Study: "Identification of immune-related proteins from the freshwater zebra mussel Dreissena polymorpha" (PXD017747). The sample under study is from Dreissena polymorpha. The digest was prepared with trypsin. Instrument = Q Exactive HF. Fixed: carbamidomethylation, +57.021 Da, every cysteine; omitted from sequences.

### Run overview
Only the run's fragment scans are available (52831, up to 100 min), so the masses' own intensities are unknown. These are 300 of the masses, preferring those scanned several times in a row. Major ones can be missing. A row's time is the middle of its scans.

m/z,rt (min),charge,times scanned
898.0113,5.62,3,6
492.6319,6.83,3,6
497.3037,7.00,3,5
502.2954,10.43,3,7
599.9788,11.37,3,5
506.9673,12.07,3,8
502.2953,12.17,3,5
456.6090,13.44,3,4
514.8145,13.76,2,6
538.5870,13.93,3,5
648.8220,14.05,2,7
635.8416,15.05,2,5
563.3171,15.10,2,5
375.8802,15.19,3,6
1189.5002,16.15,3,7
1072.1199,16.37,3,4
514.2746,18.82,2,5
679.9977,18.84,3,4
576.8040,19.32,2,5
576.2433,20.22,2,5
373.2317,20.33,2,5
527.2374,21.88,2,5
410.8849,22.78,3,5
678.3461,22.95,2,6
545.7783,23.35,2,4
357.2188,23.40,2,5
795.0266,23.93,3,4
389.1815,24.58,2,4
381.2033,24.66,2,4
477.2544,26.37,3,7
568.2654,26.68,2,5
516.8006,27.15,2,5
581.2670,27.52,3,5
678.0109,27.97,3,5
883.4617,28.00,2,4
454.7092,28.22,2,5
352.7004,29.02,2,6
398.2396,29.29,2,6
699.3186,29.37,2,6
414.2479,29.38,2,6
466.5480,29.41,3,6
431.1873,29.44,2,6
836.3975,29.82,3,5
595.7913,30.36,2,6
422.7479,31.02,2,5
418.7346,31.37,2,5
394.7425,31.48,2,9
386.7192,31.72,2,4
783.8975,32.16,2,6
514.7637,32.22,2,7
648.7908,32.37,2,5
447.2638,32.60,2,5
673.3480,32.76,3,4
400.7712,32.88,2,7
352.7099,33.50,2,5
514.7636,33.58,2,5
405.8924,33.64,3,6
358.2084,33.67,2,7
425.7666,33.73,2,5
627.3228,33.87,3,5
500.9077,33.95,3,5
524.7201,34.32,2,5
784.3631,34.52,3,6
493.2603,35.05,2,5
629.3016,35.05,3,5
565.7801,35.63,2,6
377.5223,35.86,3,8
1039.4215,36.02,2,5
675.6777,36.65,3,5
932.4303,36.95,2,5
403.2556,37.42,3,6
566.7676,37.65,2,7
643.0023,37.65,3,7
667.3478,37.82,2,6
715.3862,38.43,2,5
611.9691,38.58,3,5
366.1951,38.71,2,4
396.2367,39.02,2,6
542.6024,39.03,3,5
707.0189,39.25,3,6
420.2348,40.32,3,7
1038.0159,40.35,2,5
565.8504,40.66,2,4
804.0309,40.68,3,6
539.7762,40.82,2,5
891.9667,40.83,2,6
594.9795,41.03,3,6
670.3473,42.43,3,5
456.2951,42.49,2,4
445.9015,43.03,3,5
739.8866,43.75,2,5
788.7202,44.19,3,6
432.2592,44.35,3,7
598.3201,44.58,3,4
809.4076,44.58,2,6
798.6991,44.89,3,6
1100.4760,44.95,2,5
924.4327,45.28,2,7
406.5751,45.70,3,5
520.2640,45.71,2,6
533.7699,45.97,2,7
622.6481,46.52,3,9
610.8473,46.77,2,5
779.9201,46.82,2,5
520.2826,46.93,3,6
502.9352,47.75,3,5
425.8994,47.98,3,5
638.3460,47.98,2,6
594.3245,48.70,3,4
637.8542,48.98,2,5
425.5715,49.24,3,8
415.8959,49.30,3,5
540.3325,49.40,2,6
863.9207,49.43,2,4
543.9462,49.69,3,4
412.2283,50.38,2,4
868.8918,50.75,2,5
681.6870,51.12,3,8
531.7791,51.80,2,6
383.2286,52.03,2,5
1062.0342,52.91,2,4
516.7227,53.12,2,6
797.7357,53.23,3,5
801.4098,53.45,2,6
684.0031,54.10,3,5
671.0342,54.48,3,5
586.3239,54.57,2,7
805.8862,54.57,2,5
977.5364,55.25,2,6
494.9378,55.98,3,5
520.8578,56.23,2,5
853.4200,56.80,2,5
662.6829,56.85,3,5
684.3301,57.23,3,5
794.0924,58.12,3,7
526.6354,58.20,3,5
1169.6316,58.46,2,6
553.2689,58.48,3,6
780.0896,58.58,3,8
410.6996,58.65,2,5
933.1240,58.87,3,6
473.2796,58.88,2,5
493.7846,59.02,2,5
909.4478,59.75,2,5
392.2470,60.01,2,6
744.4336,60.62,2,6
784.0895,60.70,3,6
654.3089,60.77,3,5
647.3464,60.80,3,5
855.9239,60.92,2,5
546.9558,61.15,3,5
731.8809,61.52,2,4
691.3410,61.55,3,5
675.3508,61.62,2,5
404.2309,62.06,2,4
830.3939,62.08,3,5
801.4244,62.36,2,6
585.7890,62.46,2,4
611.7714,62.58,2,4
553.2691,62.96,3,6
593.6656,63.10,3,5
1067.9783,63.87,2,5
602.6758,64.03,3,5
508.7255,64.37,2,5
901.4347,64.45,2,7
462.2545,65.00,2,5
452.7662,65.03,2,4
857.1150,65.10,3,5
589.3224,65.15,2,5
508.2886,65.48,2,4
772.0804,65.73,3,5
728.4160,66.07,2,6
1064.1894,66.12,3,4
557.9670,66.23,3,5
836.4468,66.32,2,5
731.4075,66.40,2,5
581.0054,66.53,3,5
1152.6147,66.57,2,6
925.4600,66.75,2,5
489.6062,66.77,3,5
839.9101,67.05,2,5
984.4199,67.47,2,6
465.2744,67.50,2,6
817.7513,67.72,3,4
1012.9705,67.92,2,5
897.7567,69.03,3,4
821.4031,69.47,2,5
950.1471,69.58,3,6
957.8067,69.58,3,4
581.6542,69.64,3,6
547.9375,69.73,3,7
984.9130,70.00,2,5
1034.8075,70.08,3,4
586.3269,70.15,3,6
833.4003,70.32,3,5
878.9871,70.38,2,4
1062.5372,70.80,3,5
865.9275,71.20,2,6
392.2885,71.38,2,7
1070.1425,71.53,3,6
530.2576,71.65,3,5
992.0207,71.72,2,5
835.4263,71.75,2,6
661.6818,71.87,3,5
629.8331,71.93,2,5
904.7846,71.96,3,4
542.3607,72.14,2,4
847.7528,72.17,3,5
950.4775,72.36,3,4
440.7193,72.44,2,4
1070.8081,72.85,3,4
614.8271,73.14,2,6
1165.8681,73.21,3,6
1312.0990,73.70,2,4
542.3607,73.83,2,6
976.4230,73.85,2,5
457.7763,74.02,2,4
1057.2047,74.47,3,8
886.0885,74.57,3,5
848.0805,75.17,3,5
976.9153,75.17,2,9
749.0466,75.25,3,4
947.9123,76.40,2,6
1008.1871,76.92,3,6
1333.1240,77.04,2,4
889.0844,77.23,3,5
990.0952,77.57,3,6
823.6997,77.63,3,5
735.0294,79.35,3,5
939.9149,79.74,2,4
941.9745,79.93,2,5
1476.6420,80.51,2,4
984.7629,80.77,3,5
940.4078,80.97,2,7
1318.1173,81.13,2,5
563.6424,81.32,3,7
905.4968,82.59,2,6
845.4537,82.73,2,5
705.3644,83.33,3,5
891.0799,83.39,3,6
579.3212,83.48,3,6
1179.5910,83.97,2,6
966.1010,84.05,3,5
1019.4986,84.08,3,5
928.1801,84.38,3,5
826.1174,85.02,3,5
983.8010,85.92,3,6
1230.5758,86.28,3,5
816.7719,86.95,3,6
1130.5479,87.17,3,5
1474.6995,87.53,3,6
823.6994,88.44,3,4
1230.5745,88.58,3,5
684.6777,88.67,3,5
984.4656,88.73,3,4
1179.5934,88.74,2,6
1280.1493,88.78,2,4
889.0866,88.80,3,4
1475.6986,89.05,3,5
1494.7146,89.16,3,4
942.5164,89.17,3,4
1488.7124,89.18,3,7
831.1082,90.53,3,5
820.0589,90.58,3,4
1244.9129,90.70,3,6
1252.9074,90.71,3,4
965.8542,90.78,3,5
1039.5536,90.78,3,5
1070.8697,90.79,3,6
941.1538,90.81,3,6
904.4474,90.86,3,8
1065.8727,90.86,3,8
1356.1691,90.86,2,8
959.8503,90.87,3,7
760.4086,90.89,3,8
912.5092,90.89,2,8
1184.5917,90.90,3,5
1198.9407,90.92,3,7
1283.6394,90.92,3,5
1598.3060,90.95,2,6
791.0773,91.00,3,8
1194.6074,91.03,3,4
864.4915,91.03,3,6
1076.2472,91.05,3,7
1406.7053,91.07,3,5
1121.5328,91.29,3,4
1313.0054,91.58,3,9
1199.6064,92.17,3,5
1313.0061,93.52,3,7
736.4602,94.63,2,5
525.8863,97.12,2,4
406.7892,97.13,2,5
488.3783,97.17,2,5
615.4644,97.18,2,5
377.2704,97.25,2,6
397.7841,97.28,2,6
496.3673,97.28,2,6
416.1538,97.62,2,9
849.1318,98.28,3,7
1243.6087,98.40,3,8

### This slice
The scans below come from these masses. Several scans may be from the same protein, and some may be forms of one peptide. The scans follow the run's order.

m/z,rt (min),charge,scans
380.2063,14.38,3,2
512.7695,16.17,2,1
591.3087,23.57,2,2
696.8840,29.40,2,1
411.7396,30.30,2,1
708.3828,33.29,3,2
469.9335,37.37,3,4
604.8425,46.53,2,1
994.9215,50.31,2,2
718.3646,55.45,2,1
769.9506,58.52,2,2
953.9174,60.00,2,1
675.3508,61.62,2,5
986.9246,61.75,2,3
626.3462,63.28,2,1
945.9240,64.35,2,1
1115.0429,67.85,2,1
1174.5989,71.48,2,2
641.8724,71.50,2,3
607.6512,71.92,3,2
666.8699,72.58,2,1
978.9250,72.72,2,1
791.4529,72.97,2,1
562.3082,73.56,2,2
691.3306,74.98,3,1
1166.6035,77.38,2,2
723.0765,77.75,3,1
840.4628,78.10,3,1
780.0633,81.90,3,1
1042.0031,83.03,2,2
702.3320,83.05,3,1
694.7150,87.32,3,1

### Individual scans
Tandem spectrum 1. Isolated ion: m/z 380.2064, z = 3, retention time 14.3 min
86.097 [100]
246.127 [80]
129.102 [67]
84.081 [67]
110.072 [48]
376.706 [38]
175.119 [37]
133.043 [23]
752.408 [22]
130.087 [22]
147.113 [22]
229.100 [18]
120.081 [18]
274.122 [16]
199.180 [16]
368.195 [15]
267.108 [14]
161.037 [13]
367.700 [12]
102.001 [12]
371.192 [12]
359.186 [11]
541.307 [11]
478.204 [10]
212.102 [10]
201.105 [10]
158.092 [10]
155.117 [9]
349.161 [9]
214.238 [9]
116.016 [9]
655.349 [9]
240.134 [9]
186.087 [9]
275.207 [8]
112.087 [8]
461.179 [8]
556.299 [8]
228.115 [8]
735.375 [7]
Rank 1: CIIPNHEKK (0.99)
Peaks accounted for:
- Imm-K-NH3, 84.081
- Imm-L/I, 86.097
- Imm-H, 110.072
- y1-H2O, 129.102
- y1-NH3, 130.087
- a1, 133.043
- y1, 147.113
- int(PN), 212.102
- a2, 246.127
- int(HE), 267.108
- b2, 274.122
- y2, 275.207
- int(PNH), 349.161
- y6-H2O(2+), 367.700
- y6-NH3(2+), 368.195
- y6(2+), 376.706
- int(PNHE), 478.204
- y4, 541.307
- y5, 655.349
- b6, 735.375
- y6, 752.408

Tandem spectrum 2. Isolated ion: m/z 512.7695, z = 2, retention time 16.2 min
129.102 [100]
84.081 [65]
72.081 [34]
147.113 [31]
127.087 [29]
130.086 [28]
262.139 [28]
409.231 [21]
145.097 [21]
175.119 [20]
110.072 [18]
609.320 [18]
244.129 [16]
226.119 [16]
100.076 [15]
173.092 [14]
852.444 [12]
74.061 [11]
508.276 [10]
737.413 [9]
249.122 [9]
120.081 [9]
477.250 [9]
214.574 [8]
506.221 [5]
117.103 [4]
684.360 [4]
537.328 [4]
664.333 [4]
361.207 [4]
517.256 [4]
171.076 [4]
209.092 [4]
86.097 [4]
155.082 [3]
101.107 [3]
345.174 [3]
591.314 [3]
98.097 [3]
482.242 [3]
Rank 1: ATDKTFVDK (0.99)
Peaks accounted for:
- Imm-V, 72.081
- Imm-T, 74.061
- Imm-K-NH3, 84.081
- Imm-K, 101.107
- Imm-F, 120.081
- y1-H2O, 129.102
- y1-NH3, 130.086
- a2, 145.097
- y1, 147.113
- b2-H2O, 155.082
- b2, 173.092
- y2-H2O, 244.129
- int(TF), 249.122
- y2, 262.139
- int(TDK), 345.174
- y3, 361.207
- y8(2+), 477.250
- y4, 508.276
- b5, 517.256
- y5-H2O, 591.314
- y5, 609.320
- b6, 664.333
- y6, 737.413
- y7, 852.444

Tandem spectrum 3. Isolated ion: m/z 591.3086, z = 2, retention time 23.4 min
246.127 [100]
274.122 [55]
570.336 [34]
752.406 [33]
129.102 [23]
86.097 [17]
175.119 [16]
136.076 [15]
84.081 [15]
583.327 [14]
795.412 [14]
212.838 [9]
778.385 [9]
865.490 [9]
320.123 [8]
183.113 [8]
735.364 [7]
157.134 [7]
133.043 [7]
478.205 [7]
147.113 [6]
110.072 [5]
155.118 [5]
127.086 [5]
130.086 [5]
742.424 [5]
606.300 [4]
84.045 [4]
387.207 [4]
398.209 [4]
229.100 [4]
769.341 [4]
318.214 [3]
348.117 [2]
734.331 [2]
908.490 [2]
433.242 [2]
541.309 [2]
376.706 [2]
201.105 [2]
Against scan 1, this peptide measures about 43.01 Da heavier. The peaks in common include scan 1's b2, b6 and y1. Shifted by that mass, divided by the ion's charge: scan 1's y2 to 318.214, y6 to 795.412, y6(2+) to 398.209.
Rank 1: CIIPNHEK[+43.0058]K (0.90)
Peaks accounted for:
- Imm-E-H2O, 84.045
- Imm-K-NH3, 84.081
- Imm-L/I, 86.097
- Imm-H, 110.072
- y1-H2O, 129.102
- y1-NH3, 130.086
- a1, 133.043
- y1, 147.113
- a2, 246.127
- b2, 274.122
- y2, 318.214
- b3, 387.207
- y6(2+), 398.209
- int(PNHE), 478.205
- b6, 735.364
- y6-NH3, 778.385
- y6, 795.412
- y7, 908.490

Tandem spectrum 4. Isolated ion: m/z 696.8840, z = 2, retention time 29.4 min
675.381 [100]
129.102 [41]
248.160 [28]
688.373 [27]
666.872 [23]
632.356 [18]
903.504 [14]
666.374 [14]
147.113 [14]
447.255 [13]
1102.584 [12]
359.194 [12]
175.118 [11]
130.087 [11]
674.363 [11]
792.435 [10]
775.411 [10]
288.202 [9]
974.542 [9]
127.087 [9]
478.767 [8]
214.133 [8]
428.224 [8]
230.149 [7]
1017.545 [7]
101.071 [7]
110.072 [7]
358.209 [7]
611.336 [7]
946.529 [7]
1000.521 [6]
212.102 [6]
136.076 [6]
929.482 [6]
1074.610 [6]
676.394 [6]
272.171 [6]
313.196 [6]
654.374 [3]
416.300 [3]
Rank 1: none found

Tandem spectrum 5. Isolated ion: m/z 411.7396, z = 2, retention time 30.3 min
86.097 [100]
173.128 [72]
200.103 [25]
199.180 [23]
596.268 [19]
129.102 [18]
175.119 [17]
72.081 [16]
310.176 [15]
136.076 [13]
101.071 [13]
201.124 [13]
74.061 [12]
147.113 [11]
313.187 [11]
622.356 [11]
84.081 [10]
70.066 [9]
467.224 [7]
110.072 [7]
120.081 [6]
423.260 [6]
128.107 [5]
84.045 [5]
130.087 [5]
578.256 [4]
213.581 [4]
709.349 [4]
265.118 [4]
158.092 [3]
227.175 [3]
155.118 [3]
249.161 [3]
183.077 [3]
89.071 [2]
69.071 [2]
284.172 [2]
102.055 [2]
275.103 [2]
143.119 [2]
Rank 1: TVAQLYK (0.90)
Peaks accounted for:
- Imm-V, 72.081
- a1, 74.061
- Imm-Q-NH3, 84.045
- Imm-K-NH3, 84.081
- Imm-L/I, 86.097
- Imm-Q, 101.071
- y1-H2O, 129.102
- y1-NH3, 130.087
- Imm-Y, 136.076
- y1, 147.113
- a2, 173.128
- int(AQ), 200.103
- b2, 201.124
- y2, 310.176
- int(AQL), 313.187
- y3, 423.260
- y5, 622.356

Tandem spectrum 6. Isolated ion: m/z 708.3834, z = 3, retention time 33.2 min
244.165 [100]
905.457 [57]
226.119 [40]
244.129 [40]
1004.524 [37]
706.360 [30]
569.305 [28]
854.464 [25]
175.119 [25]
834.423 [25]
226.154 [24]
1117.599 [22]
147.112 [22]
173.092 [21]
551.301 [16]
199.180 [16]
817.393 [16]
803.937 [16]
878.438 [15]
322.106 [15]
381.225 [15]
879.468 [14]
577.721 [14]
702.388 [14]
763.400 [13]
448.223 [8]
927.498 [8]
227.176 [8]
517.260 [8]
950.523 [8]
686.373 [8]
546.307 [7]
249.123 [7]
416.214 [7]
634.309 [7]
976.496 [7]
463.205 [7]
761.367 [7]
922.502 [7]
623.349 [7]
Compared with scan 2, the neutral mass is about 1098.60 Da heavier. Recurring here: that scan's b2, b5 and y1.
Rank 1: ATDKTFVDKLVAQHSTHPK (0.99)
Peaks accounted for:
- y1, 147.112
- b2, 173.092
- y2-H2O, 226.154
- int(DK), 244.129
- y2, 244.165
- int(TF), 249.123
- y3, 381.225
- b4, 416.214
- int(HSTH), 463.205
- b5, 517.260
- y5-H2O, 551.301
- y5, 569.305
- y11(2+), 623.349
- y6, 706.360
- b7, 763.400
- y14(2+), 803.937
- y7-NH3, 817.393
- y7, 834.423
- y15(2+), 854.464
- b8, 878.438
- y8, 905.457
- y9, 1004.524
- y10, 1117.599

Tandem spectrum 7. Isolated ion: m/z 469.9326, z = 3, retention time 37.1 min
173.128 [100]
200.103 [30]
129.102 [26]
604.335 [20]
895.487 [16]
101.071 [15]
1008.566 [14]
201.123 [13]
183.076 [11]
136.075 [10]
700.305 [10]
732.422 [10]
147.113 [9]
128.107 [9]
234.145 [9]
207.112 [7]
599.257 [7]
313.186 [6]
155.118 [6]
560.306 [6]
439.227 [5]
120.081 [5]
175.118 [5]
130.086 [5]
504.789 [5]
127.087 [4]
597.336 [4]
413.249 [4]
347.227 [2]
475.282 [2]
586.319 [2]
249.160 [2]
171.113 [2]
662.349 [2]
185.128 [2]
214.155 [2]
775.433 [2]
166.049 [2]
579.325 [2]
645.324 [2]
Relative to scan 5, this peptide measures about 585.31 Da heavier. Shared peaks include that scan's b2 and y1. Shifted by that mass: scan 5's y2 to 895.487 (y7 here), y3 to 1008.566 (y8 here).
Rank 1: TVAQLYKEQLSK (0.99)
Peaks accounted for:
- Imm-Q, 101.071
- y1-H2O, 129.102
- y1-NH3, 130.086
- Imm-Y, 136.075
- y1, 147.113
- int(VA), 171.113
- a2, 173.128
- int(AQ), 200.103
- b2, 201.123
- y2, 234.145
- int(AQL), 313.186
- y3, 347.227
- y4, 475.282
- y8(2+), 504.789
- y9-NH3(2+), 560.306
- y5-H2O, 586.319
- y5, 604.335
- y6, 732.422
- y7, 895.487
- y8, 1008.566
Probable co-eluting peptide: KGNLPSITCTYR/3 at m/z 470.58, with y1 175.118, b4 413.249, y3 439.227, b6 597.336, y4 599.257, y5 700.305

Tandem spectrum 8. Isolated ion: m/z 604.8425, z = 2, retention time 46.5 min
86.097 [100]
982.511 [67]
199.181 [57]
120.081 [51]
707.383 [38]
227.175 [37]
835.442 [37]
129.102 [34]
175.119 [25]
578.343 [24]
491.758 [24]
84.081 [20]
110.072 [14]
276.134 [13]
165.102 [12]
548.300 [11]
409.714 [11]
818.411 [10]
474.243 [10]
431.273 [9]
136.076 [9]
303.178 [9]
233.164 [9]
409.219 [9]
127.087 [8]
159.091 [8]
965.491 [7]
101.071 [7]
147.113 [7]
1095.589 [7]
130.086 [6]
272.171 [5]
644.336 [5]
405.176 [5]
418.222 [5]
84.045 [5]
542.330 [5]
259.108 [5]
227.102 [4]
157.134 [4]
Rank 1: ILFQEFKQR (0.99)
Peaks accounted for:
- Imm-E-H2O, 84.045
- Imm-K-NH3, 84.081
- Imm-L/I, 86.097
- Imm-Q, 101.071
- Imm-F, 120.081
- y1, 175.119
- a2, 199.181
- b2, 227.175
- int(FQ), 276.134
- y2, 303.178
- int(FQE), 405.176
- y6-H2O(2+), 409.219
- y6-NH3(2+), 409.714
- y6(2+), 418.222
- y3, 431.273
- y7(2+), 491.758
- y8(2+), 548.300
- y4, 578.343
- y5, 707.383
- y6-NH3, 818.411
- y6, 835.442
- y7-NH3, 965.491
- y7, 982.511
- y8, 1095.589

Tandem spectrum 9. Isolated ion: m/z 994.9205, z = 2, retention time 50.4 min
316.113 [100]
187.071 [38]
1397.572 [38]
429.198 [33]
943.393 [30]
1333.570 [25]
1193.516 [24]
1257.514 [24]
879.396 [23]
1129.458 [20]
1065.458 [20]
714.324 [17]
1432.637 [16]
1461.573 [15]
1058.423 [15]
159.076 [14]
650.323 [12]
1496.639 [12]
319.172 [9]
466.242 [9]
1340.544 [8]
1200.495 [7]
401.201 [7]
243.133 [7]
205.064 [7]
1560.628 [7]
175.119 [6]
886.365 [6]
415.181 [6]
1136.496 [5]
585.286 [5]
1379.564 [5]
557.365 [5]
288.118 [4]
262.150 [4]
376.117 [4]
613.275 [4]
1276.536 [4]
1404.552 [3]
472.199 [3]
Rank 1: DAEIVGM[+15.9949]GAADGGDTM[+15.9949]FGSR (0.99)
Peaks accounted for:
- a2, 159.076
- y1, 175.119
- b2, 187.071
- int(GM[+15.9949]), 205.064
- int(EI), 243.133
- y2, 262.150
- a3, 288.118
- b3, 316.113
- y3, 319.172
- a4, 401.201
- b4, 429.198
- y4, 466.242
- b6, 585.286
- y5, 613.275
- y6-CH4SO, 650.323
- y6, 714.324
- y9-CH4SO, 879.396
- y8, 886.365
- y9, 943.393
- y10, 1058.423
- y11-CH4SO, 1065.458
- y11, 1129.458
- y12-CH4SO, 1136.496
- y13-CH4SO, 1193.516
- y12, 1200.495
- y13, 1257.514
- y15-CH4SO, 1397.572
- y14, 1404.552
- y15, 1461.573
- y16-CH4SO, 1496.639
- y16, 1560.628

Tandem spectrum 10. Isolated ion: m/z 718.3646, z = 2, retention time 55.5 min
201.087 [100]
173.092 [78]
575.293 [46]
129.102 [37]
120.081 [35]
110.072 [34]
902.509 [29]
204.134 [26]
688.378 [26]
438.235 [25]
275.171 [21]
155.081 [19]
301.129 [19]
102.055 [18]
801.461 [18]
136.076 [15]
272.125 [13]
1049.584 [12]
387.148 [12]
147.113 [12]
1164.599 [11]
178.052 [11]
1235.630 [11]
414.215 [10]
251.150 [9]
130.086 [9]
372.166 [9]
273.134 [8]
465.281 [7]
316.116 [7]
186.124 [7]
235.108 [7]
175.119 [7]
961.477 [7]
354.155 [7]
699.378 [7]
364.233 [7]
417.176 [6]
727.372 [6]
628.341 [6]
Rank 1: AEADFTLIHYAGK (0.99)
Peaks accounted for:
- Imm-E, 102.055
- Imm-H, 110.072
- Imm-F, 120.081
- y1-H2O, 129.102
- y1-NH3, 130.086
- Imm-Y, 136.076
- y1, 147.113
- a2, 173.092
- y2-H2O, 186.124
- b2, 201.087
- y2, 204.134
- int(YA), 235.108
- int(IH), 251.150
- b3, 272.125
- int(HY-CO), 273.134
- y3, 275.171
- int(HY), 301.129
- int(EAD), 316.116
- int(LIH), 364.233
- int(HYA), 372.166
- b4, 387.148
- int(IHY), 414.215
- y4, 438.235
- int(TLIH), 465.281
- y5, 575.293
- y6, 688.378
- y7, 801.461
- y8, 902.509
- y9, 1049.584
- y10, 1164.599
- y11, 1235.630

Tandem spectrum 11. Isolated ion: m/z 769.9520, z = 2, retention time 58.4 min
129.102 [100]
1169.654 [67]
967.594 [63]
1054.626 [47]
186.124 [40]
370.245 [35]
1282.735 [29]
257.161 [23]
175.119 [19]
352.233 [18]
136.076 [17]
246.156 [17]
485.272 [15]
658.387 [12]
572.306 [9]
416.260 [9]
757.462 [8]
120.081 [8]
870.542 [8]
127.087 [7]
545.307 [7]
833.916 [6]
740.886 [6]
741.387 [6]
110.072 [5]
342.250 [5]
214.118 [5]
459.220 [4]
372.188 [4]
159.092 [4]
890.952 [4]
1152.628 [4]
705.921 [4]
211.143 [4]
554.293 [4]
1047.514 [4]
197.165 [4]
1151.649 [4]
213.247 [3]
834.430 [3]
Rank 1: AGKIDSPLVLEQLR (0.99)
Peaks accounted for:
- y1, 175.119
- int(GK), 186.124
- int(PL), 211.143
- b3, 257.161
- a4, 342.250
- b4-H2O, 352.233
- b4, 370.245
- y3, 416.260
- b5, 485.272
- y4, 545.307
- b6-H2O, 554.293
- b6, 572.306
- y5, 658.387
- y12(2+), 705.921
- y6, 757.462
- y7, 870.542
- y8, 967.594
- y9, 1054.626
- y10-H2O, 1151.649
- y10-NH3, 1152.628
- y10, 1169.654
- y11, 1282.735

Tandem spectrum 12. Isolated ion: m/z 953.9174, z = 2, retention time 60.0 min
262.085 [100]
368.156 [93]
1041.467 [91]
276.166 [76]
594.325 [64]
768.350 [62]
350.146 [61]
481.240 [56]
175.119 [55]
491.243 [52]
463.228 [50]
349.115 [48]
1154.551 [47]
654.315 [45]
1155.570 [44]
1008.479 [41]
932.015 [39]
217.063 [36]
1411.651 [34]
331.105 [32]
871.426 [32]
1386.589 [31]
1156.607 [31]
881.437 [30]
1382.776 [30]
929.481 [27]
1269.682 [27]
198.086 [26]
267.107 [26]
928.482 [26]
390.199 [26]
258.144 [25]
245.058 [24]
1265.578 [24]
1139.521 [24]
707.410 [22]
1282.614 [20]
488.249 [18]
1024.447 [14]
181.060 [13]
Rank 1: M[+15.9949]NSFEQLCINYTNEK (0.99)
Peaks accounted for:
- b2-CH4SO, 198.086
- b2-NH3, 245.058
- y2-H2O, 258.144
- b2, 262.085
- b3-H2O, 331.105
- b3, 349.115
- y3, 390.199
- y4, 491.243
- y5, 654.315
- y6, 768.350
- y7, 881.437
- y8-NH3, 1024.447
- y8, 1041.467
- y9, 1154.551
- y10-NH3, 1265.578
- y10, 1282.614
- y11, 1411.651

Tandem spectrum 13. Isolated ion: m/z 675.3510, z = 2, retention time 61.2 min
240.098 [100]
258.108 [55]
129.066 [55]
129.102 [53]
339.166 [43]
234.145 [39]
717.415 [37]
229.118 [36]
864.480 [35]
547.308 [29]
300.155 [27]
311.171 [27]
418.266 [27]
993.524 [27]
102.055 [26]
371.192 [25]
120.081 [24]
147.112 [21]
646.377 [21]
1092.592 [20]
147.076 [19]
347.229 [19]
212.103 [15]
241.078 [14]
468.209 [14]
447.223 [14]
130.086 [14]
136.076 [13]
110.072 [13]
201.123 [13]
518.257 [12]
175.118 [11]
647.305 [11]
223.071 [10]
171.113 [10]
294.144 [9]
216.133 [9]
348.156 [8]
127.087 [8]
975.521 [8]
Rank 1: EQVEFAVEAISK (0.99)
Peaks accounted for:
- a1, 102.055
- Imm-F, 120.081
- y1-H2O, 129.102
- y1-NH3, 130.086
- y1, 147.112
- int(AV), 171.113
- int(IS), 201.123
- y2-H2O, 216.133
- int(VE), 229.118
- y2, 234.145
- b2-H2O, 240.098
- b2-NH3, 241.078
- b2, 258.108
- int(AVE), 300.155
- b3-H2O, 339.166
- y3, 347.229
- int(EFA), 348.156
- int(AVEA), 371.192
- y4, 418.266
- int(VEFA), 447.223
- b4-H2O, 468.209
- y5, 547.308
- y6, 646.377
- y7, 717.415
- y8, 864.480
- y9-H2O, 975.521
- y9, 993.524
- y10, 1092.592

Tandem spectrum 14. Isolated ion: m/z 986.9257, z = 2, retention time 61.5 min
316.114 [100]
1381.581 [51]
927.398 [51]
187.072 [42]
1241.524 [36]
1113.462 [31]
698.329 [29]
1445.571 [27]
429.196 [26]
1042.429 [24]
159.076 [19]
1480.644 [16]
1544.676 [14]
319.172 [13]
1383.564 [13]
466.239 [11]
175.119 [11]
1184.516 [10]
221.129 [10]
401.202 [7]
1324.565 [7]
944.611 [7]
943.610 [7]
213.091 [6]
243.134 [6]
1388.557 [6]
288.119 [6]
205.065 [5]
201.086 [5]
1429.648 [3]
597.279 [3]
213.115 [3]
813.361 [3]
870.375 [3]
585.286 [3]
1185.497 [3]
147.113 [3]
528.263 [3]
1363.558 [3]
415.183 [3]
Compared with scan 9, the neutral mass is about 15.99 Da lighter. Recurring here: scan 9's b2, b3, b4, b6, y1, y3 and y4. Shifted by that mass: scan 9's y5 to 597.279, y6 to 698.329, y8 to 870.375, y9 to 927.398, y10 to 1042.429.
Rank 1: DAEIVGM[+15.9949]GAADGGDTMFGSR (0.99)
Peaks accounted for:
- a2, 159.076
- y1, 175.119
- b2, 187.072
- int(AE), 201.086
- int(GM[+15.9949]), 205.065
- int(EI), 243.134
- a3, 288.119
- b3, 316.114
- y3, 319.172
- a4, 401.202
- b4, 429.196
- y4, 466.239
- b5, 528.263
- b6, 585.286
- y5, 597.279
- y6, 698.329
- y7, 813.361
- y8, 870.375
- y9, 927.398
- y10, 1042.429
- y11, 1113.462
- y12, 1184.516
- y13, 1241.524
- y14-CH4SO, 1324.565
- y15-CH4SO, 1381.581
- y14, 1388.557
- y15, 1445.571
- y16-CH4SO, 1480.644

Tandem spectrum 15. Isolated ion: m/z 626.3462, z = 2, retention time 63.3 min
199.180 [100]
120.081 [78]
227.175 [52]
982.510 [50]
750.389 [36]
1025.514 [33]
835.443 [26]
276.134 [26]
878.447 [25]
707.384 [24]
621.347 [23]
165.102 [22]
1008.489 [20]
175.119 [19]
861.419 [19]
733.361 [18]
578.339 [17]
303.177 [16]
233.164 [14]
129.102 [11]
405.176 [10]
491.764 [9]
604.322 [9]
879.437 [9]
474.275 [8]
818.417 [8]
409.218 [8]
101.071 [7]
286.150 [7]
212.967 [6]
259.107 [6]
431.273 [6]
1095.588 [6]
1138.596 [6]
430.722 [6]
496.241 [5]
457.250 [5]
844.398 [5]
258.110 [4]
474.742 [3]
Against scan 8, the neutral mass is about 43.01 Da heavier. Shared peaks include scan 8's b2, y1 and y2. Moved by the same mass: scan 8's y3 to 474.275, y4 to 621.347, y5 to 750.389, y6 to 878.447, y7 to 1025.514.
Rank 1: ILFQEFK[+43.0058]QR (0.90)
Peaks accounted for:
- Imm-Q, 101.071
- Imm-F, 120.081
- y1, 175.119
- a2, 199.180
- b2, 227.175
- int(QE), 258.110
- int(FQ), 276.134
- y2-NH3, 286.150
- y2, 303.177
- int(FQE), 405.176
- y6-H2O(2+), 430.722
- y3-NH3, 457.250
- y3, 474.275
- y4-NH3, 604.322
- y4, 621.347
- y5-NH3, 733.361
- y5, 750.389
- y6-NH3, 861.419
- y6, 878.447
- y7-NH3, 1008.489
- y7, 1025.514
- y8, 1138.596

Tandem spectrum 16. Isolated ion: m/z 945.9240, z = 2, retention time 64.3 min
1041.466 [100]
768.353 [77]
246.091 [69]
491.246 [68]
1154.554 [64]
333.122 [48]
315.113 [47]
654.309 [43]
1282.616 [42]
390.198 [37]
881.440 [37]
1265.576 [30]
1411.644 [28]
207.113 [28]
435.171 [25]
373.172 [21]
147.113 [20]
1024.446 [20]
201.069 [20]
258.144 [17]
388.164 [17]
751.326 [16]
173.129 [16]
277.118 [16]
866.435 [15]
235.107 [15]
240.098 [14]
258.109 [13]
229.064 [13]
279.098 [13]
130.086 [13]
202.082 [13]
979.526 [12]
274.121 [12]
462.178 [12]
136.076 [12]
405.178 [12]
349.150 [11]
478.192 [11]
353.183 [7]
Compared with scan 12, the neutral mass is about 15.99 Da lighter. Shared peaks include that scan's y4, y5, y6, y7, y8, y9, y10 and y11. Moved by the same mass: scan 12's b2 to 246.091, b3 to 333.122.
Rank 1: MNSFEQLCINYTNEK (0.99)
Peaks accounted for:
- y1-NH3, 130.086
- Imm-Y, 136.076
- y1, 147.113
- int(NS), 202.082
- int(SF-CO), 207.113
- b2-NH3, 229.064
- int(SF), 235.107
- int(EQ-H2O), 240.098
- b2, 246.091
- int(EQ), 258.109
- y2-H2O, 258.144
- int(LC), 274.121
- int(FE), 277.118
- b3-H2O, 315.113
- b3, 333.122
- int(NSF), 349.150
- y3-NH3, 373.172
- int(CIN), 388.164
- y3, 390.198
- int(FEQ), 405.178
- b4-H2O, 462.178
- int(NSFE), 478.192
- y4, 491.246
- y5, 654.309
- y6-NH3, 751.326
- y6, 768.353
- y7, 881.440
- y8-NH3, 1024.446
- y8, 1041.466
- y9, 1154.554
- y10-NH3, 1265.576
- y10, 1282.616
- y11, 1411.644

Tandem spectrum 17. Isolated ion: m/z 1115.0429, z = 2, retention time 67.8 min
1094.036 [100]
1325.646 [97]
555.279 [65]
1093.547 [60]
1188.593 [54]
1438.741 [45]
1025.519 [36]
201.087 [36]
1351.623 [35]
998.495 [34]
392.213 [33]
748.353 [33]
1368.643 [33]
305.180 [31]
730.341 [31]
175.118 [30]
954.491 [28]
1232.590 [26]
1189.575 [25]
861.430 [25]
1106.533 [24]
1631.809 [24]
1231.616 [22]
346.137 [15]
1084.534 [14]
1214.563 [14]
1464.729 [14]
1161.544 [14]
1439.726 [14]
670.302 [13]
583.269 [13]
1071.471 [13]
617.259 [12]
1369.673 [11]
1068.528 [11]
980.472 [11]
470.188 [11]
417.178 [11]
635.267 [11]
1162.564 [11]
Relative to scan 10, the neutral mass is about 793.36 Da heavier. Recurring here: that scan's b2. Moved by the same mass: that scan's y3 to 1068.528 (y10 here), y5 to 1368.643 (y12 here).
Rank 1: AEADFTLIHYAGK[+43.0058]VDYSSAK (0.85)
Peaks accounted for:
- b2, 201.087
- y3, 305.180
- y4, 392.213
- y5, 555.279
- b6-H2O, 617.259
- b6, 635.267
- y6, 670.302
- b7-H2O, 730.341
- b7, 748.353
- b8, 861.430
- b9-H2O, 980.472
- b9, 998.495
- y10, 1068.528
- precursor-NH3(2+), 1106.533
- b10, 1161.544
- b11-H2O, 1214.563
- b11, 1232.590
- y12-NH3, 1351.623
- y12, 1368.643
- y13-NH3, 1464.729

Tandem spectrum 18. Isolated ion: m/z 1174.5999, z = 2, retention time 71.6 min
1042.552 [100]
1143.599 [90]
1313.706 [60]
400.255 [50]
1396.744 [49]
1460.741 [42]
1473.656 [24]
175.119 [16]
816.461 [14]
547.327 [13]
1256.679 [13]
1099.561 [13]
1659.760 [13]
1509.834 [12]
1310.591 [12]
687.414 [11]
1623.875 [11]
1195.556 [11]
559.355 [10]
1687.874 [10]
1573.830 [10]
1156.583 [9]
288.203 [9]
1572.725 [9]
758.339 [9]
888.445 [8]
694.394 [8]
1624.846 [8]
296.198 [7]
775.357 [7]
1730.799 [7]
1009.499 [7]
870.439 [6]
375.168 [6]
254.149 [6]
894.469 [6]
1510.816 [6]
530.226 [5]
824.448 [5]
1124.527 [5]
Rank 1: LTVEAM[+15.9949]NIM[+15.9949]GITPEEQSALLR (0.99)
Peaks accounted for:
- y1, 175.119
- y2, 288.203
- b3-H2O, 296.198
- int(M[+15.9949]NI), 375.168
- y5, 559.355
- y6, 687.414
- b7-NH3, 758.339
- b7, 775.357
- y7, 816.461
- b8-CH4SO, 824.448
- b8-H2O, 870.439
- b8, 888.445
- y9, 1042.552
- y10, 1143.599
- y11, 1256.679
- y12, 1313.706
- y13-CH4SO, 1396.744
- y13, 1460.741
- y14-CH4SO, 1509.834
- y14, 1573.830
- y15-CH4SO, 1623.875
- y15, 1687.874
Probable co-eluting peptide: GTGSGGSDASVYDADDAEFFPGVK/2 at m/z 1175.01, with y4 400.255, y5 547.327, y6 694.394, y8 894.469, y9 1009.499, y10 1124.527, y11 1195.556, y12 1310.591, y13 1473.656, y14 1572.725, y15 1659.760, y16 1730.799

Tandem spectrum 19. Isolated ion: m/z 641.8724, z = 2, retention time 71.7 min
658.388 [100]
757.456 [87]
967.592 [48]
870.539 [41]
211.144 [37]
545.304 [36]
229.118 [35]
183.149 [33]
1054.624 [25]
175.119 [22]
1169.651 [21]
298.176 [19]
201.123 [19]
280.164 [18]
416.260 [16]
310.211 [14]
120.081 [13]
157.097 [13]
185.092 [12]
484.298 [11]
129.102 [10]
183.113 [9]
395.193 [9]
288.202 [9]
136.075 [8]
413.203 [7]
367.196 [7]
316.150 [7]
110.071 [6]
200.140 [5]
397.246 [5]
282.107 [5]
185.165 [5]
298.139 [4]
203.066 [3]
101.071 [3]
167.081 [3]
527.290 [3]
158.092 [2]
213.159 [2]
Compared with scan 11, the neutral mass is about 256.16 Da lighter. Shared peaks include that scan's y3, y4, y5, y6, y7, y8, y9 and y10. Shifted by that mass: that scan's b5 to 229.118 (b2 here), b6 to 316.150 (b3 here).
Rank 1: IDSPLVLEQLR (0.99)
Peaks accounted for:
- Imm-Q, 101.071
- int(SP-CO), 157.097
- y1-NH3, 158.092
- int(SP-H2O), 167.081
- y1, 175.119
- int(PL-CO), 183.149
- int(SP), 185.092
- int(LV-CO), 185.165
- a2, 201.123
- int(DS), 203.066
- int(PL), 211.144
- int(LV), 213.159
- b2, 229.118
- int(SPL-H2O), 280.164
- y2, 288.202
- b3-H2O, 298.139
- int(SPL), 298.176
- int(PLV), 310.211
- b3, 316.150
- b4-H2O, 395.193
- int(SPLV), 397.246
- b4, 413.203
- y3, 416.260
- y8(2+), 484.298
- y4-H2O, 527.290
- y4, 545.304
- y5, 658.388
- y6, 757.456
- y7, 870.539
- y8, 967.592
- y9, 1054.624
- y10, 1169.651

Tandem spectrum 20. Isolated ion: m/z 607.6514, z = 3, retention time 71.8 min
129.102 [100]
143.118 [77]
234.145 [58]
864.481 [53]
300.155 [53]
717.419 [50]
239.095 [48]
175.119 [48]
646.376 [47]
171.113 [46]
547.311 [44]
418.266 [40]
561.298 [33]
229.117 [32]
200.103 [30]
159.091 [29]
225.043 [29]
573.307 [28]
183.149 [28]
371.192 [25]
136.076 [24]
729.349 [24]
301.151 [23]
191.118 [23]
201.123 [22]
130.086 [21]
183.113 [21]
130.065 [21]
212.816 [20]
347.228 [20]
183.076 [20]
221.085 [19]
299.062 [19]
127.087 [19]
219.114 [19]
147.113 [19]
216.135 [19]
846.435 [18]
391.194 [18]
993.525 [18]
Relative to scan 13, the neutral mass is about 471.24 Da heavier. Shared peaks include scan 13's y2, y3, y4, y5, y6, y7, y8 and y9. Shifted by that mass: that scan's b2 to 729.349 (b6 here).
Rank 1: AQTK[+43.0058]EQVEFAVEAISK (0.90)
Peaks accounted for:
- y1-H2O, 129.102
- y1-NH3, 130.086
- y1, 147.113
- b2-NH3, 183.076
- b2, 200.103
- y4-NH3(2+), 201.123
- y2-H2O, 216.135
- y2, 234.145
- int(AVE), 300.155
- b3, 301.151
- y3, 347.228
- int(AVEA), 371.192
- y4, 418.266
- y5, 547.311
- y6, 646.376
- y7, 717.419
- b6, 729.349
- y8, 864.481
- y9, 993.525

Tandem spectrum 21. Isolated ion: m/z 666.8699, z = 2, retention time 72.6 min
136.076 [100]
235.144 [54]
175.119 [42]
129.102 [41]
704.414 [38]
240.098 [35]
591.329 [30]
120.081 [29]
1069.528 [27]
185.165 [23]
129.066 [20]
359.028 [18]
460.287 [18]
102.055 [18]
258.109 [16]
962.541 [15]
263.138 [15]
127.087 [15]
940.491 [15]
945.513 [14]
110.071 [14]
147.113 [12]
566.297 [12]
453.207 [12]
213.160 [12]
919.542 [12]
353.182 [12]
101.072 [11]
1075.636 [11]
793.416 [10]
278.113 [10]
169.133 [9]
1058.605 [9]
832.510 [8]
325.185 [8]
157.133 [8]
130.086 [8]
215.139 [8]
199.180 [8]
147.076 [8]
Rank 1: EQLSK[+43.0058]LMATLR (0.45)
Peaks accounted for:
- Imm-Q, 101.072
- a1, 102.055
- y1, 175.119
- b2-H2O, 240.098
- b2, 258.109
- b3-H2O, 353.182
- y4, 460.287
- y5, 591.329
- y6, 704.414
- y8-NH3, 945.513
- y8, 962.541
- y9-NH3, 1058.605
- y9, 1075.636

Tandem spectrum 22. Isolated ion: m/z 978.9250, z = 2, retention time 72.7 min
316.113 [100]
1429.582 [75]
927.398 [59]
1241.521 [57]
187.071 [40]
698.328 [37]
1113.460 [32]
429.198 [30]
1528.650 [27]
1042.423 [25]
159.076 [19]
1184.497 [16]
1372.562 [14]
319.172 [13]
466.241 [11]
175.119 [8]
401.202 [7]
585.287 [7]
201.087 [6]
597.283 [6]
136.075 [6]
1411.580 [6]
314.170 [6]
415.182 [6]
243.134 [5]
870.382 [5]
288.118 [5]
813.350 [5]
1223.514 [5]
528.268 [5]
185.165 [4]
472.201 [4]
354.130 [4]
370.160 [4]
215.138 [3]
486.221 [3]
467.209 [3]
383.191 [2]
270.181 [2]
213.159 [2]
Against scan 14, this peptide measures about 16.00 Da lighter. Recurring here: scan 14's y6, y7, y8, y9, y10, y11, y12 and y13. Shifted by that mass: that scan's y14 to 1372.562, y15 to 1429.582.
Rank 1: DAEIVGMGAADGGDTMFGSR (0.99)
Peaks accounted for:
- a2, 159.076
- y1, 175.119
- int(IV-CO), 185.165
- b2, 187.071
- int(AE), 201.087
- int(IV), 213.159
- int(EI-CO), 215.138
- int(EI), 243.134
- int(IVG), 270.181
- a3, 288.118
- int(AEI), 314.170
- b3, 316.113
- y3, 319.172
- a4, 401.202
- b4, 429.198
- y4, 466.241
- b5, 528.268
- b6, 585.287
- y5, 597.283
- y6, 698.328
- y7, 813.350
- y8, 870.382
- y9, 927.398
- y10, 1042.423
- y11, 1113.460
- y12, 1184.497
- y13-H2O, 1223.514
- y13, 1241.521
- y14, 1372.562
- y15-H2O, 1411.580
- y15, 1429.582
- y16, 1528.650

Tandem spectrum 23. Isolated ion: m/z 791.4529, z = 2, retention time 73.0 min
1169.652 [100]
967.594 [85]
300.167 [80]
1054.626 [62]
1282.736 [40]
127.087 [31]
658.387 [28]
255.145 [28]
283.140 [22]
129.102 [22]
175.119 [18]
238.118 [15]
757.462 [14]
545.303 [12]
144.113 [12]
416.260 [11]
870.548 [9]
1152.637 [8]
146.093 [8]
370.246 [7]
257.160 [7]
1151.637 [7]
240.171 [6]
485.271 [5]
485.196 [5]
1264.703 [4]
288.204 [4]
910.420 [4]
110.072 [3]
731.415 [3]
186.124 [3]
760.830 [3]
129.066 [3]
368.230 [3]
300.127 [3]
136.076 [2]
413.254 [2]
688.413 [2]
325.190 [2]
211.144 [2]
Compared with scan 11, this peptide measures about 43.00 Da heavier. Shared peaks include scan 11's y4, y5, y6, y7, y8, y9, y10 and y11. Moved by the same mass: scan 11's b3 to 300.167, b4 to 413.254.
Rank 1: AGK[+43.0058]IDSPLVLEQLR (0.90)
Peaks accounted for:
- b2, 129.066
- y1, 175.119
- int(PL), 211.144
- b3-NH3, 283.140
- y2, 288.204
- b3, 300.167
- b4, 413.254
- y3, 416.260
- y4, 545.303
- y5, 658.387
- y6, 757.462
- y7, 870.548
- y8, 967.594
- y9, 1054.626
- y10-H2O, 1151.637
- y10-NH3, 1152.637
- y10, 1169.652
- y11, 1282.736

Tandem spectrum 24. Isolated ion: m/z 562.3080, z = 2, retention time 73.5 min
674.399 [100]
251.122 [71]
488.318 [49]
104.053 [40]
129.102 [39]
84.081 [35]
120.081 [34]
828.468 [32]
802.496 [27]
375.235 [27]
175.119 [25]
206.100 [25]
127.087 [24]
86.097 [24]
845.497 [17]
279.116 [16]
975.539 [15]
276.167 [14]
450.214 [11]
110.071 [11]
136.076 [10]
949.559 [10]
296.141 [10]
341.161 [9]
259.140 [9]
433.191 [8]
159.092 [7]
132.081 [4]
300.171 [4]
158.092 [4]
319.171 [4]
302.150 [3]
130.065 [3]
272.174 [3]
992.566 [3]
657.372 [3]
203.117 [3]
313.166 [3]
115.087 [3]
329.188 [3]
Rank 1: MFK[+43.0058]WLVTR (0.90)
Peaks accounted for:
- Imm-L/I, 86.097
- Imm-M, 104.053
- Imm-F, 120.081
- y1-NH3, 158.092
- Imm-W, 159.092
- y1, 175.119
- a2, 251.122
- y2-NH3, 259.140
- int(WL-CO), 272.174
- y2, 276.167
- b2, 279.116
- int(WL), 300.171
- y5-NH3(2+), 329.188
- y3, 375.235
- b3-NH3, 433.191
- b3, 450.214
- y4, 488.318
- y5-NH3, 657.372
- y5, 674.399
- y6-NH3, 828.468
- y6, 845.497
- y7-NH3, 975.539
- y7, 992.566

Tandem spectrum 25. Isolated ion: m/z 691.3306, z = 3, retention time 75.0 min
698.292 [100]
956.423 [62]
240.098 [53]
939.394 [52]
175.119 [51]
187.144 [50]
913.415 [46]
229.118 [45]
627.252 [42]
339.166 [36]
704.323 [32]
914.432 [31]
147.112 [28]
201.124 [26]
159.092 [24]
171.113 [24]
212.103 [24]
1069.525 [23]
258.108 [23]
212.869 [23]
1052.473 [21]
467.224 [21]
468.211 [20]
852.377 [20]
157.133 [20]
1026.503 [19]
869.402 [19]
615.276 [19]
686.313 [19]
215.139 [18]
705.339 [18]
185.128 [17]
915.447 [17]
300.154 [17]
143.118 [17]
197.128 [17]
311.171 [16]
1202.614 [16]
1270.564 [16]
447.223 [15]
Rank 1: EQVEFAVEAISK[+43.0058]ACYER (0.90)
Peaks accounted for:
- int(AV-CO), 143.118
- int(AI-CO), 157.133
- int(AV), 171.113
- y1, 175.119
- int(AI), 185.128
- int(IS), 201.124
- int(VE), 229.118
- b2-H2O, 240.098
- b2, 258.108
- int(AVE), 300.154
- b3-H2O, 339.166
- int(VEFA), 447.223
- y3, 467.224
- b4-H2O, 468.211
- b5-H2O, 615.276
- y4, 627.252
- b6-H2O, 686.313
- y5, 698.292
- b6, 704.323
- b8-H2O, 914.432
- y7-NH3, 939.394
- y7, 956.423
- y8-NH3, 1052.473

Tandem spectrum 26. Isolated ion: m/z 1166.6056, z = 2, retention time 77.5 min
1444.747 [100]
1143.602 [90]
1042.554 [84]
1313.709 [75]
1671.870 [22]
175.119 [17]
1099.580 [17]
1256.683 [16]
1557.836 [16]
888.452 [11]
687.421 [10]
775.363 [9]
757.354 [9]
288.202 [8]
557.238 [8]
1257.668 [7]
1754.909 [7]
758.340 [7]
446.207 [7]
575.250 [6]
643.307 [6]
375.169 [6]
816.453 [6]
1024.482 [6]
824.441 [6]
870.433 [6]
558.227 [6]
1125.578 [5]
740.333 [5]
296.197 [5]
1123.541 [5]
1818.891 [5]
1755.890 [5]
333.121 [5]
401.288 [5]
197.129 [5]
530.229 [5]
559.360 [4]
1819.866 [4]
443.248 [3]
Compared with scan 18, the neutral mass is about 15.99 Da lighter. Recurring here: scan 18's y2, y5, y6, y7, y9, y10, y11 and y12. Moved by the same mass: scan 18's y13 to 1444.747, y14 to 1557.836, y15 to 1671.870.
Rank 1: LTVEAM[+15.9949]NIMGITPEEQSALLR (0.90)
Peaks accounted for:
- y1, 175.119
- b2-H2O, 197.129
- y2, 288.202
- b3-H2O, 296.197
- int(AM[+15.9949]N), 333.121
- int(M[+15.9949]NI), 375.169
- y3, 401.288
- b4, 443.248
- int(AM[+15.9949]NI), 446.207
- y5, 559.360
- b6-H2O, 643.307
- y6, 687.421
- b7-H2O, 757.354
- b7-NH3, 758.340
- b7, 775.363
- y7, 816.453
- b8-H2O, 870.433
- b8, 888.452
- y9, 1042.554
- y10-H2O, 1125.578
- y10, 1143.602
- y11, 1256.683
- y12, 1313.709
- y13, 1444.747
- y14, 1557.836
- y15, 1671.870
- y16-CH4SO, 1754.909
- y16, 1818.891

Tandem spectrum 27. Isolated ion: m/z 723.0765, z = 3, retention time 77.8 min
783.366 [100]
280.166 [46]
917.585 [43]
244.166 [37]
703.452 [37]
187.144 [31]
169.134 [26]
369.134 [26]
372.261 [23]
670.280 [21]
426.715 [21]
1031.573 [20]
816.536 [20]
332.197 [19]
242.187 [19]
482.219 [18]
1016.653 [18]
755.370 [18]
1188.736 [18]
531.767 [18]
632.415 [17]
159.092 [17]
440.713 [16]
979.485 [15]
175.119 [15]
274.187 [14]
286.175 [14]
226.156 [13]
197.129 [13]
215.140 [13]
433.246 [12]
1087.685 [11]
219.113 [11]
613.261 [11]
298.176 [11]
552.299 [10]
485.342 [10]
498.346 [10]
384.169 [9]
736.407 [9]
Rank 1: ACHLMGLPVTAVTLAFLKPK (0.99)
Peaks accounted for:
- int(PV-CO), 169.134
- int(TL-CO), 187.144
- int(PV), 197.129
- int(TL), 215.140
- int(AF), 219.113
- y2-H2O, 226.156
- int(LK), 242.187
- y2, 244.166
- int(PVT-H2O), 280.166
- int(TLA), 286.175
- int(PVT), 298.176
- int(LAF), 332.197
- b3, 369.134
- y3, 372.261
- int(TLAF), 433.246
- b8(2+), 440.713
- b4, 482.219
- y4, 485.342
- b10-H2O(2+), 531.767
- b5, 613.261
- y5, 632.415
- b6, 670.280
- y6, 703.452
- a7, 755.370
- b7, 783.366
- y7, 816.536
- y8, 917.585
- b9, 979.485
- y9, 1016.653
- y10, 1087.685
- y11, 1188.736

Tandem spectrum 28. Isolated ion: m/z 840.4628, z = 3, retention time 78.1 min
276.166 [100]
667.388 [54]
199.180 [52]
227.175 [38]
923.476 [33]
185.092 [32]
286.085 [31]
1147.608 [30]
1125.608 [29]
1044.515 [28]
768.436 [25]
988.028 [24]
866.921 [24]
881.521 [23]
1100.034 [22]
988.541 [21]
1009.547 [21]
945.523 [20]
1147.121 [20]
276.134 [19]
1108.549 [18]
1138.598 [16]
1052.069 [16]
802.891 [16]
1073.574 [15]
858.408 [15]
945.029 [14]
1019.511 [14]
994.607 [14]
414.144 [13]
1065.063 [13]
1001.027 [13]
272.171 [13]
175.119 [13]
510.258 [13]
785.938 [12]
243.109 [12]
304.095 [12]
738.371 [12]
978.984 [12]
Against scan 8, the neutral mass is about 1310.70 Da heavier. The peaks in common include scan 8's b2 and y1. Moved by the same mass, divided by the ion's charge: scan 8's y6(2+) to 1073.574 (y17(2+) here).
Rank 1: ILFQEFK[+43.0058]QRYEILTPNAIPR (0.90)
Peaks accounted for:
- y1, 175.119
- a2, 199.180
- b2, 227.175
- y2, 272.171
- y6, 667.388
- y7, 768.436
- y13(2+), 785.938
- y8, 881.521
- y15(2+), 945.029
- y15(2+) iso1, 945.523
- y9, 994.607
- y16-NH3(2+), 1001.027
- y16(2+), 1009.547
- y17-NH3(2+), 1065.063
- y17(2+), 1073.574
- y18-NH3(2+), 1138.598

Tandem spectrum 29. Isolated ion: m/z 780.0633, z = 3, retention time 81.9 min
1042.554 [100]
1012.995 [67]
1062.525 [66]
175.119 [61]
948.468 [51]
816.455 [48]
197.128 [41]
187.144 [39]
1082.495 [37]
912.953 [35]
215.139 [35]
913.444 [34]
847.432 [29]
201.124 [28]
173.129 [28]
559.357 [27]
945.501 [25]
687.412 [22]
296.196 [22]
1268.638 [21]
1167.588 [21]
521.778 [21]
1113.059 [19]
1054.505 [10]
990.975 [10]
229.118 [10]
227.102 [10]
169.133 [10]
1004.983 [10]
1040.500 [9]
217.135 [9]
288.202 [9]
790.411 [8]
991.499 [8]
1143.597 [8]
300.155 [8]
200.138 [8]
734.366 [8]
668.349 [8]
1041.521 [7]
Rank 1: no confident match

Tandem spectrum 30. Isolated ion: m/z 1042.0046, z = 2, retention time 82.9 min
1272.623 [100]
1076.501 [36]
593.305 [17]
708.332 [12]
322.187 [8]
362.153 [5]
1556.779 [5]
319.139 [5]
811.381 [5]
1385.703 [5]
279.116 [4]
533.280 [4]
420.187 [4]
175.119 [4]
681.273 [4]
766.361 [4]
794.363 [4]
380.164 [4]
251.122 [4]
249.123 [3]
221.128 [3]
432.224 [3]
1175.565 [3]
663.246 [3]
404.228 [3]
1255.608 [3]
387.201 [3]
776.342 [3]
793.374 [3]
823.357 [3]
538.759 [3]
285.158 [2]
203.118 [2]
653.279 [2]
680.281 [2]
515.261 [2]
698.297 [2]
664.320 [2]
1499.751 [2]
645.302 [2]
Rank 1: FMTFGNIPVPGVDDAAEFR (0.99)
Peaks accounted for:
- y1, 175.119
- int(TF-CO), 221.128
- int(TF), 249.123
- a2, 251.122
- b2, 279.116
- int(GNI), 285.158
- int(FGN), 319.139
- y2, 322.187
- b3-H2O, 362.153
- b3, 380.164
- int(TFGN), 420.187
- int(FGNI), 432.224
- y10(2+), 538.759
- y5, 593.305
- b6-H2O, 680.281
- b6-NH3, 681.273
- b6, 698.297
- y6, 708.332
- b7-H2O, 793.374
- b7, 811.381
- y7, 823.357
- y10, 1076.501
- y11, 1175.565
- y12, 1272.623
- y13, 1385.703
- y14, 1499.751
- y15, 1556.779

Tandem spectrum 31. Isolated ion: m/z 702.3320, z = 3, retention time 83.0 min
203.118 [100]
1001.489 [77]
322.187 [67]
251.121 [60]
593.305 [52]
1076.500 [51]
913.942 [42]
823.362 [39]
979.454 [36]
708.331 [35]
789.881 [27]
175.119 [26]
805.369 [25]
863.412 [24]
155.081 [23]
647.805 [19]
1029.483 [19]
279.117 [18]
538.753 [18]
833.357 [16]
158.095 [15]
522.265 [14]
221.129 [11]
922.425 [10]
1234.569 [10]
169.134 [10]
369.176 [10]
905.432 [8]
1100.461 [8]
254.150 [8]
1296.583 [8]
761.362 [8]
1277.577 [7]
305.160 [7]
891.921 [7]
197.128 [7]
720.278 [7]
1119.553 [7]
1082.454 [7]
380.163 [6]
Rank 1: no peptide assigned

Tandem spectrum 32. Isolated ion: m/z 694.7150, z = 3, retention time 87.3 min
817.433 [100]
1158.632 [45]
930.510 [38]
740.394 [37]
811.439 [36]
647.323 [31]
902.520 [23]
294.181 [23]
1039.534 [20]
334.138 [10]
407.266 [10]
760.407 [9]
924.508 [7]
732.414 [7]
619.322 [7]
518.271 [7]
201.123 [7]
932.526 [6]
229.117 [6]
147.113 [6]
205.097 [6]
Rank 1: RQGASFIGILDIAGFEIFK (0.99)
Peaks accounted for:
- y1, 147.113
- int(LD-CO), 201.123
- int(GF), 205.097
- int(LD), 229.117
- y2, 294.181
- int(GFE), 334.138
- y3, 407.266
- b6, 647.323
- a7, 732.414
- y6, 740.394
- b7, 760.407
- y7, 811.439
- b8, 817.433
- a9, 902.520
- y8, 924.508
- b9, 930.510
- y9, 1039.534
- b11, 1158.632

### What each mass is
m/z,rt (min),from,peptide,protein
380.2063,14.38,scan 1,CIIPNHEKK,Myosin motor domain-containing protein (A0A9D4RDQ0)
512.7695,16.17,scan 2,ATDKTFVDK,Myosin motor domain-containing protein (A0A9D4RDQ0)
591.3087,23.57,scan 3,CIIPNHEK[+43.0058]K,Myosin motor domain-containing protein (A0A9D4RDQ0)
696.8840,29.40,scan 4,no label,-
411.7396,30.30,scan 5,TVAQLYK,Myosin motor domain-containing protein (A0A9D4RDQ0)
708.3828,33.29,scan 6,ATDKTFVDKLVAQHSTHPK,Myosin motor domain-containing protein (A0A9D4RDQ0)
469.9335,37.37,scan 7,TVAQLYKEQLSK,Myosin motor domain-containing protein (A0A9D4RDQ0)
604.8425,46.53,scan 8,ILFQEFKQR,Myosin motor domain-containing protein (A0A9D4RDQ0)
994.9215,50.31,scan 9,DAEIVGM[+15.9949]GAADGGDTM[+15.9949]FGSR,Myosin motor domain-containing protein (A0A9D4RDQ0)
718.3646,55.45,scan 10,AEADFTLIHYAGK,Myosin motor domain-containing protein (A0A9D4RDQ0)
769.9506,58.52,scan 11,AGKIDSPLVLEQLR,Myosin motor domain-containing protein (A0A9D4RDQ0)
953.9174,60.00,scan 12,M[+15.9949]NSFEQLCINYTNEK,Myosin motor domain-containing protein (A0A9D4RDQ0)
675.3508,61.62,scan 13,EQVEFAVEAISK,Myosin motor domain-containing protein (A0A9D4RDQ0)
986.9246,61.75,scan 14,DAEIVGM[+15.9949]GAADGGDTMFGSR,Myosin motor domain-containing protein (A0A9D4RDQ0)
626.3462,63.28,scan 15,ILFQEFK[+43.0058]QR,Myosin motor domain-containing protein (A0A9D4RDQ0)
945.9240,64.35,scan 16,MNSFEQLCINYTNEK,Myosin motor domain-containing protein (A0A9D4RDQ0)
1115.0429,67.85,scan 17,AEADFTLIHYAGK[+43.0058]VDYSSAK,Myosin motor domain-containing protein (A0A9D4RDQ0)
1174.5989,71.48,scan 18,LTVEAM[+15.9949]NIM[+15.9949]GITPEEQSALLR,Myosin motor domain-containing protein (A0A9D4RDQ0)
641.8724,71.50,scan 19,IDSPLVLEQLR,Myosin motor domain-containing protein (A0A9D4RDQ0)
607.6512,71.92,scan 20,AQTK[+43.0058]EQVEFAVEAISK,Myosin motor domain-containing protein (A0A9D4RDQ0)
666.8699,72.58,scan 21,EQLSK[+43.0058]LMATLR (only a guess),"Myosin motor domain-containing protein (A0A9D4RDQ0), if the peptide is right"
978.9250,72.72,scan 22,DAEIVGMGAADGGDTMFGSR,Myosin motor domain-containing protein (A0A9D4RDQ0)
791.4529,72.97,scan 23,AGK[+43.0058]IDSPLVLEQLR,Myosin motor domain-containing protein (A0A9D4RDQ0)
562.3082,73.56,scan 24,MFK[+43.0058]WLVTR,Myosin motor domain-containing protein (A0A9D4RDQ0)
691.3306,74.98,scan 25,EQVEFAVEAISK[+43.0058]ACYER,Myosin motor domain-containing protein (A0A9D4RDQ0)
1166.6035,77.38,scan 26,LTVEAM[+15.9949]NIMGITPEEQSALLR,Myosin motor domain-containing protein (A0A9D4RDQ0)
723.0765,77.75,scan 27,ACHLMGLPVTAVTLAFLKPK,Myosin motor domain-containing protein (A0A9D4RDQ0)
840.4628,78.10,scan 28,ILFQEFK[+43.0058]QRYEILTPNAIPR,Myosin motor domain-containing protein (A0A9D4RDQ0)
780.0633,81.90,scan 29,no label,-
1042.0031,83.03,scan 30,FMTFGNIPVPGVDDAAEFR,Myosin motor domain-containing protein (A0A9D4RDQ0)
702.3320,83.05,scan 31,no label,-
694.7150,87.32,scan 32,RQGASFIGILDIAGFEIFK,Myosin motor domain-containing protein (A0A9D4RDQ0)

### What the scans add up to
- Scans 1, 2, 3, 5, 6, 7, 8, 9, 10, 11, 12, 13, 14, 15, 16, 17, 18, 19, 20, 22, 23, 24, 25, 26, 27, 28, 30 and 32: 21 peptides of Myosin motor domain-containing protein (DPMN_026642, A0A9D4RDQ0). These scans cover residues 210-249, 282-301, 312-340, 350-383, 442-460, 468-487, 518-537, 545-556, 571-593 and 612-631 of its 1856 residues. Scan 21 may belong here too.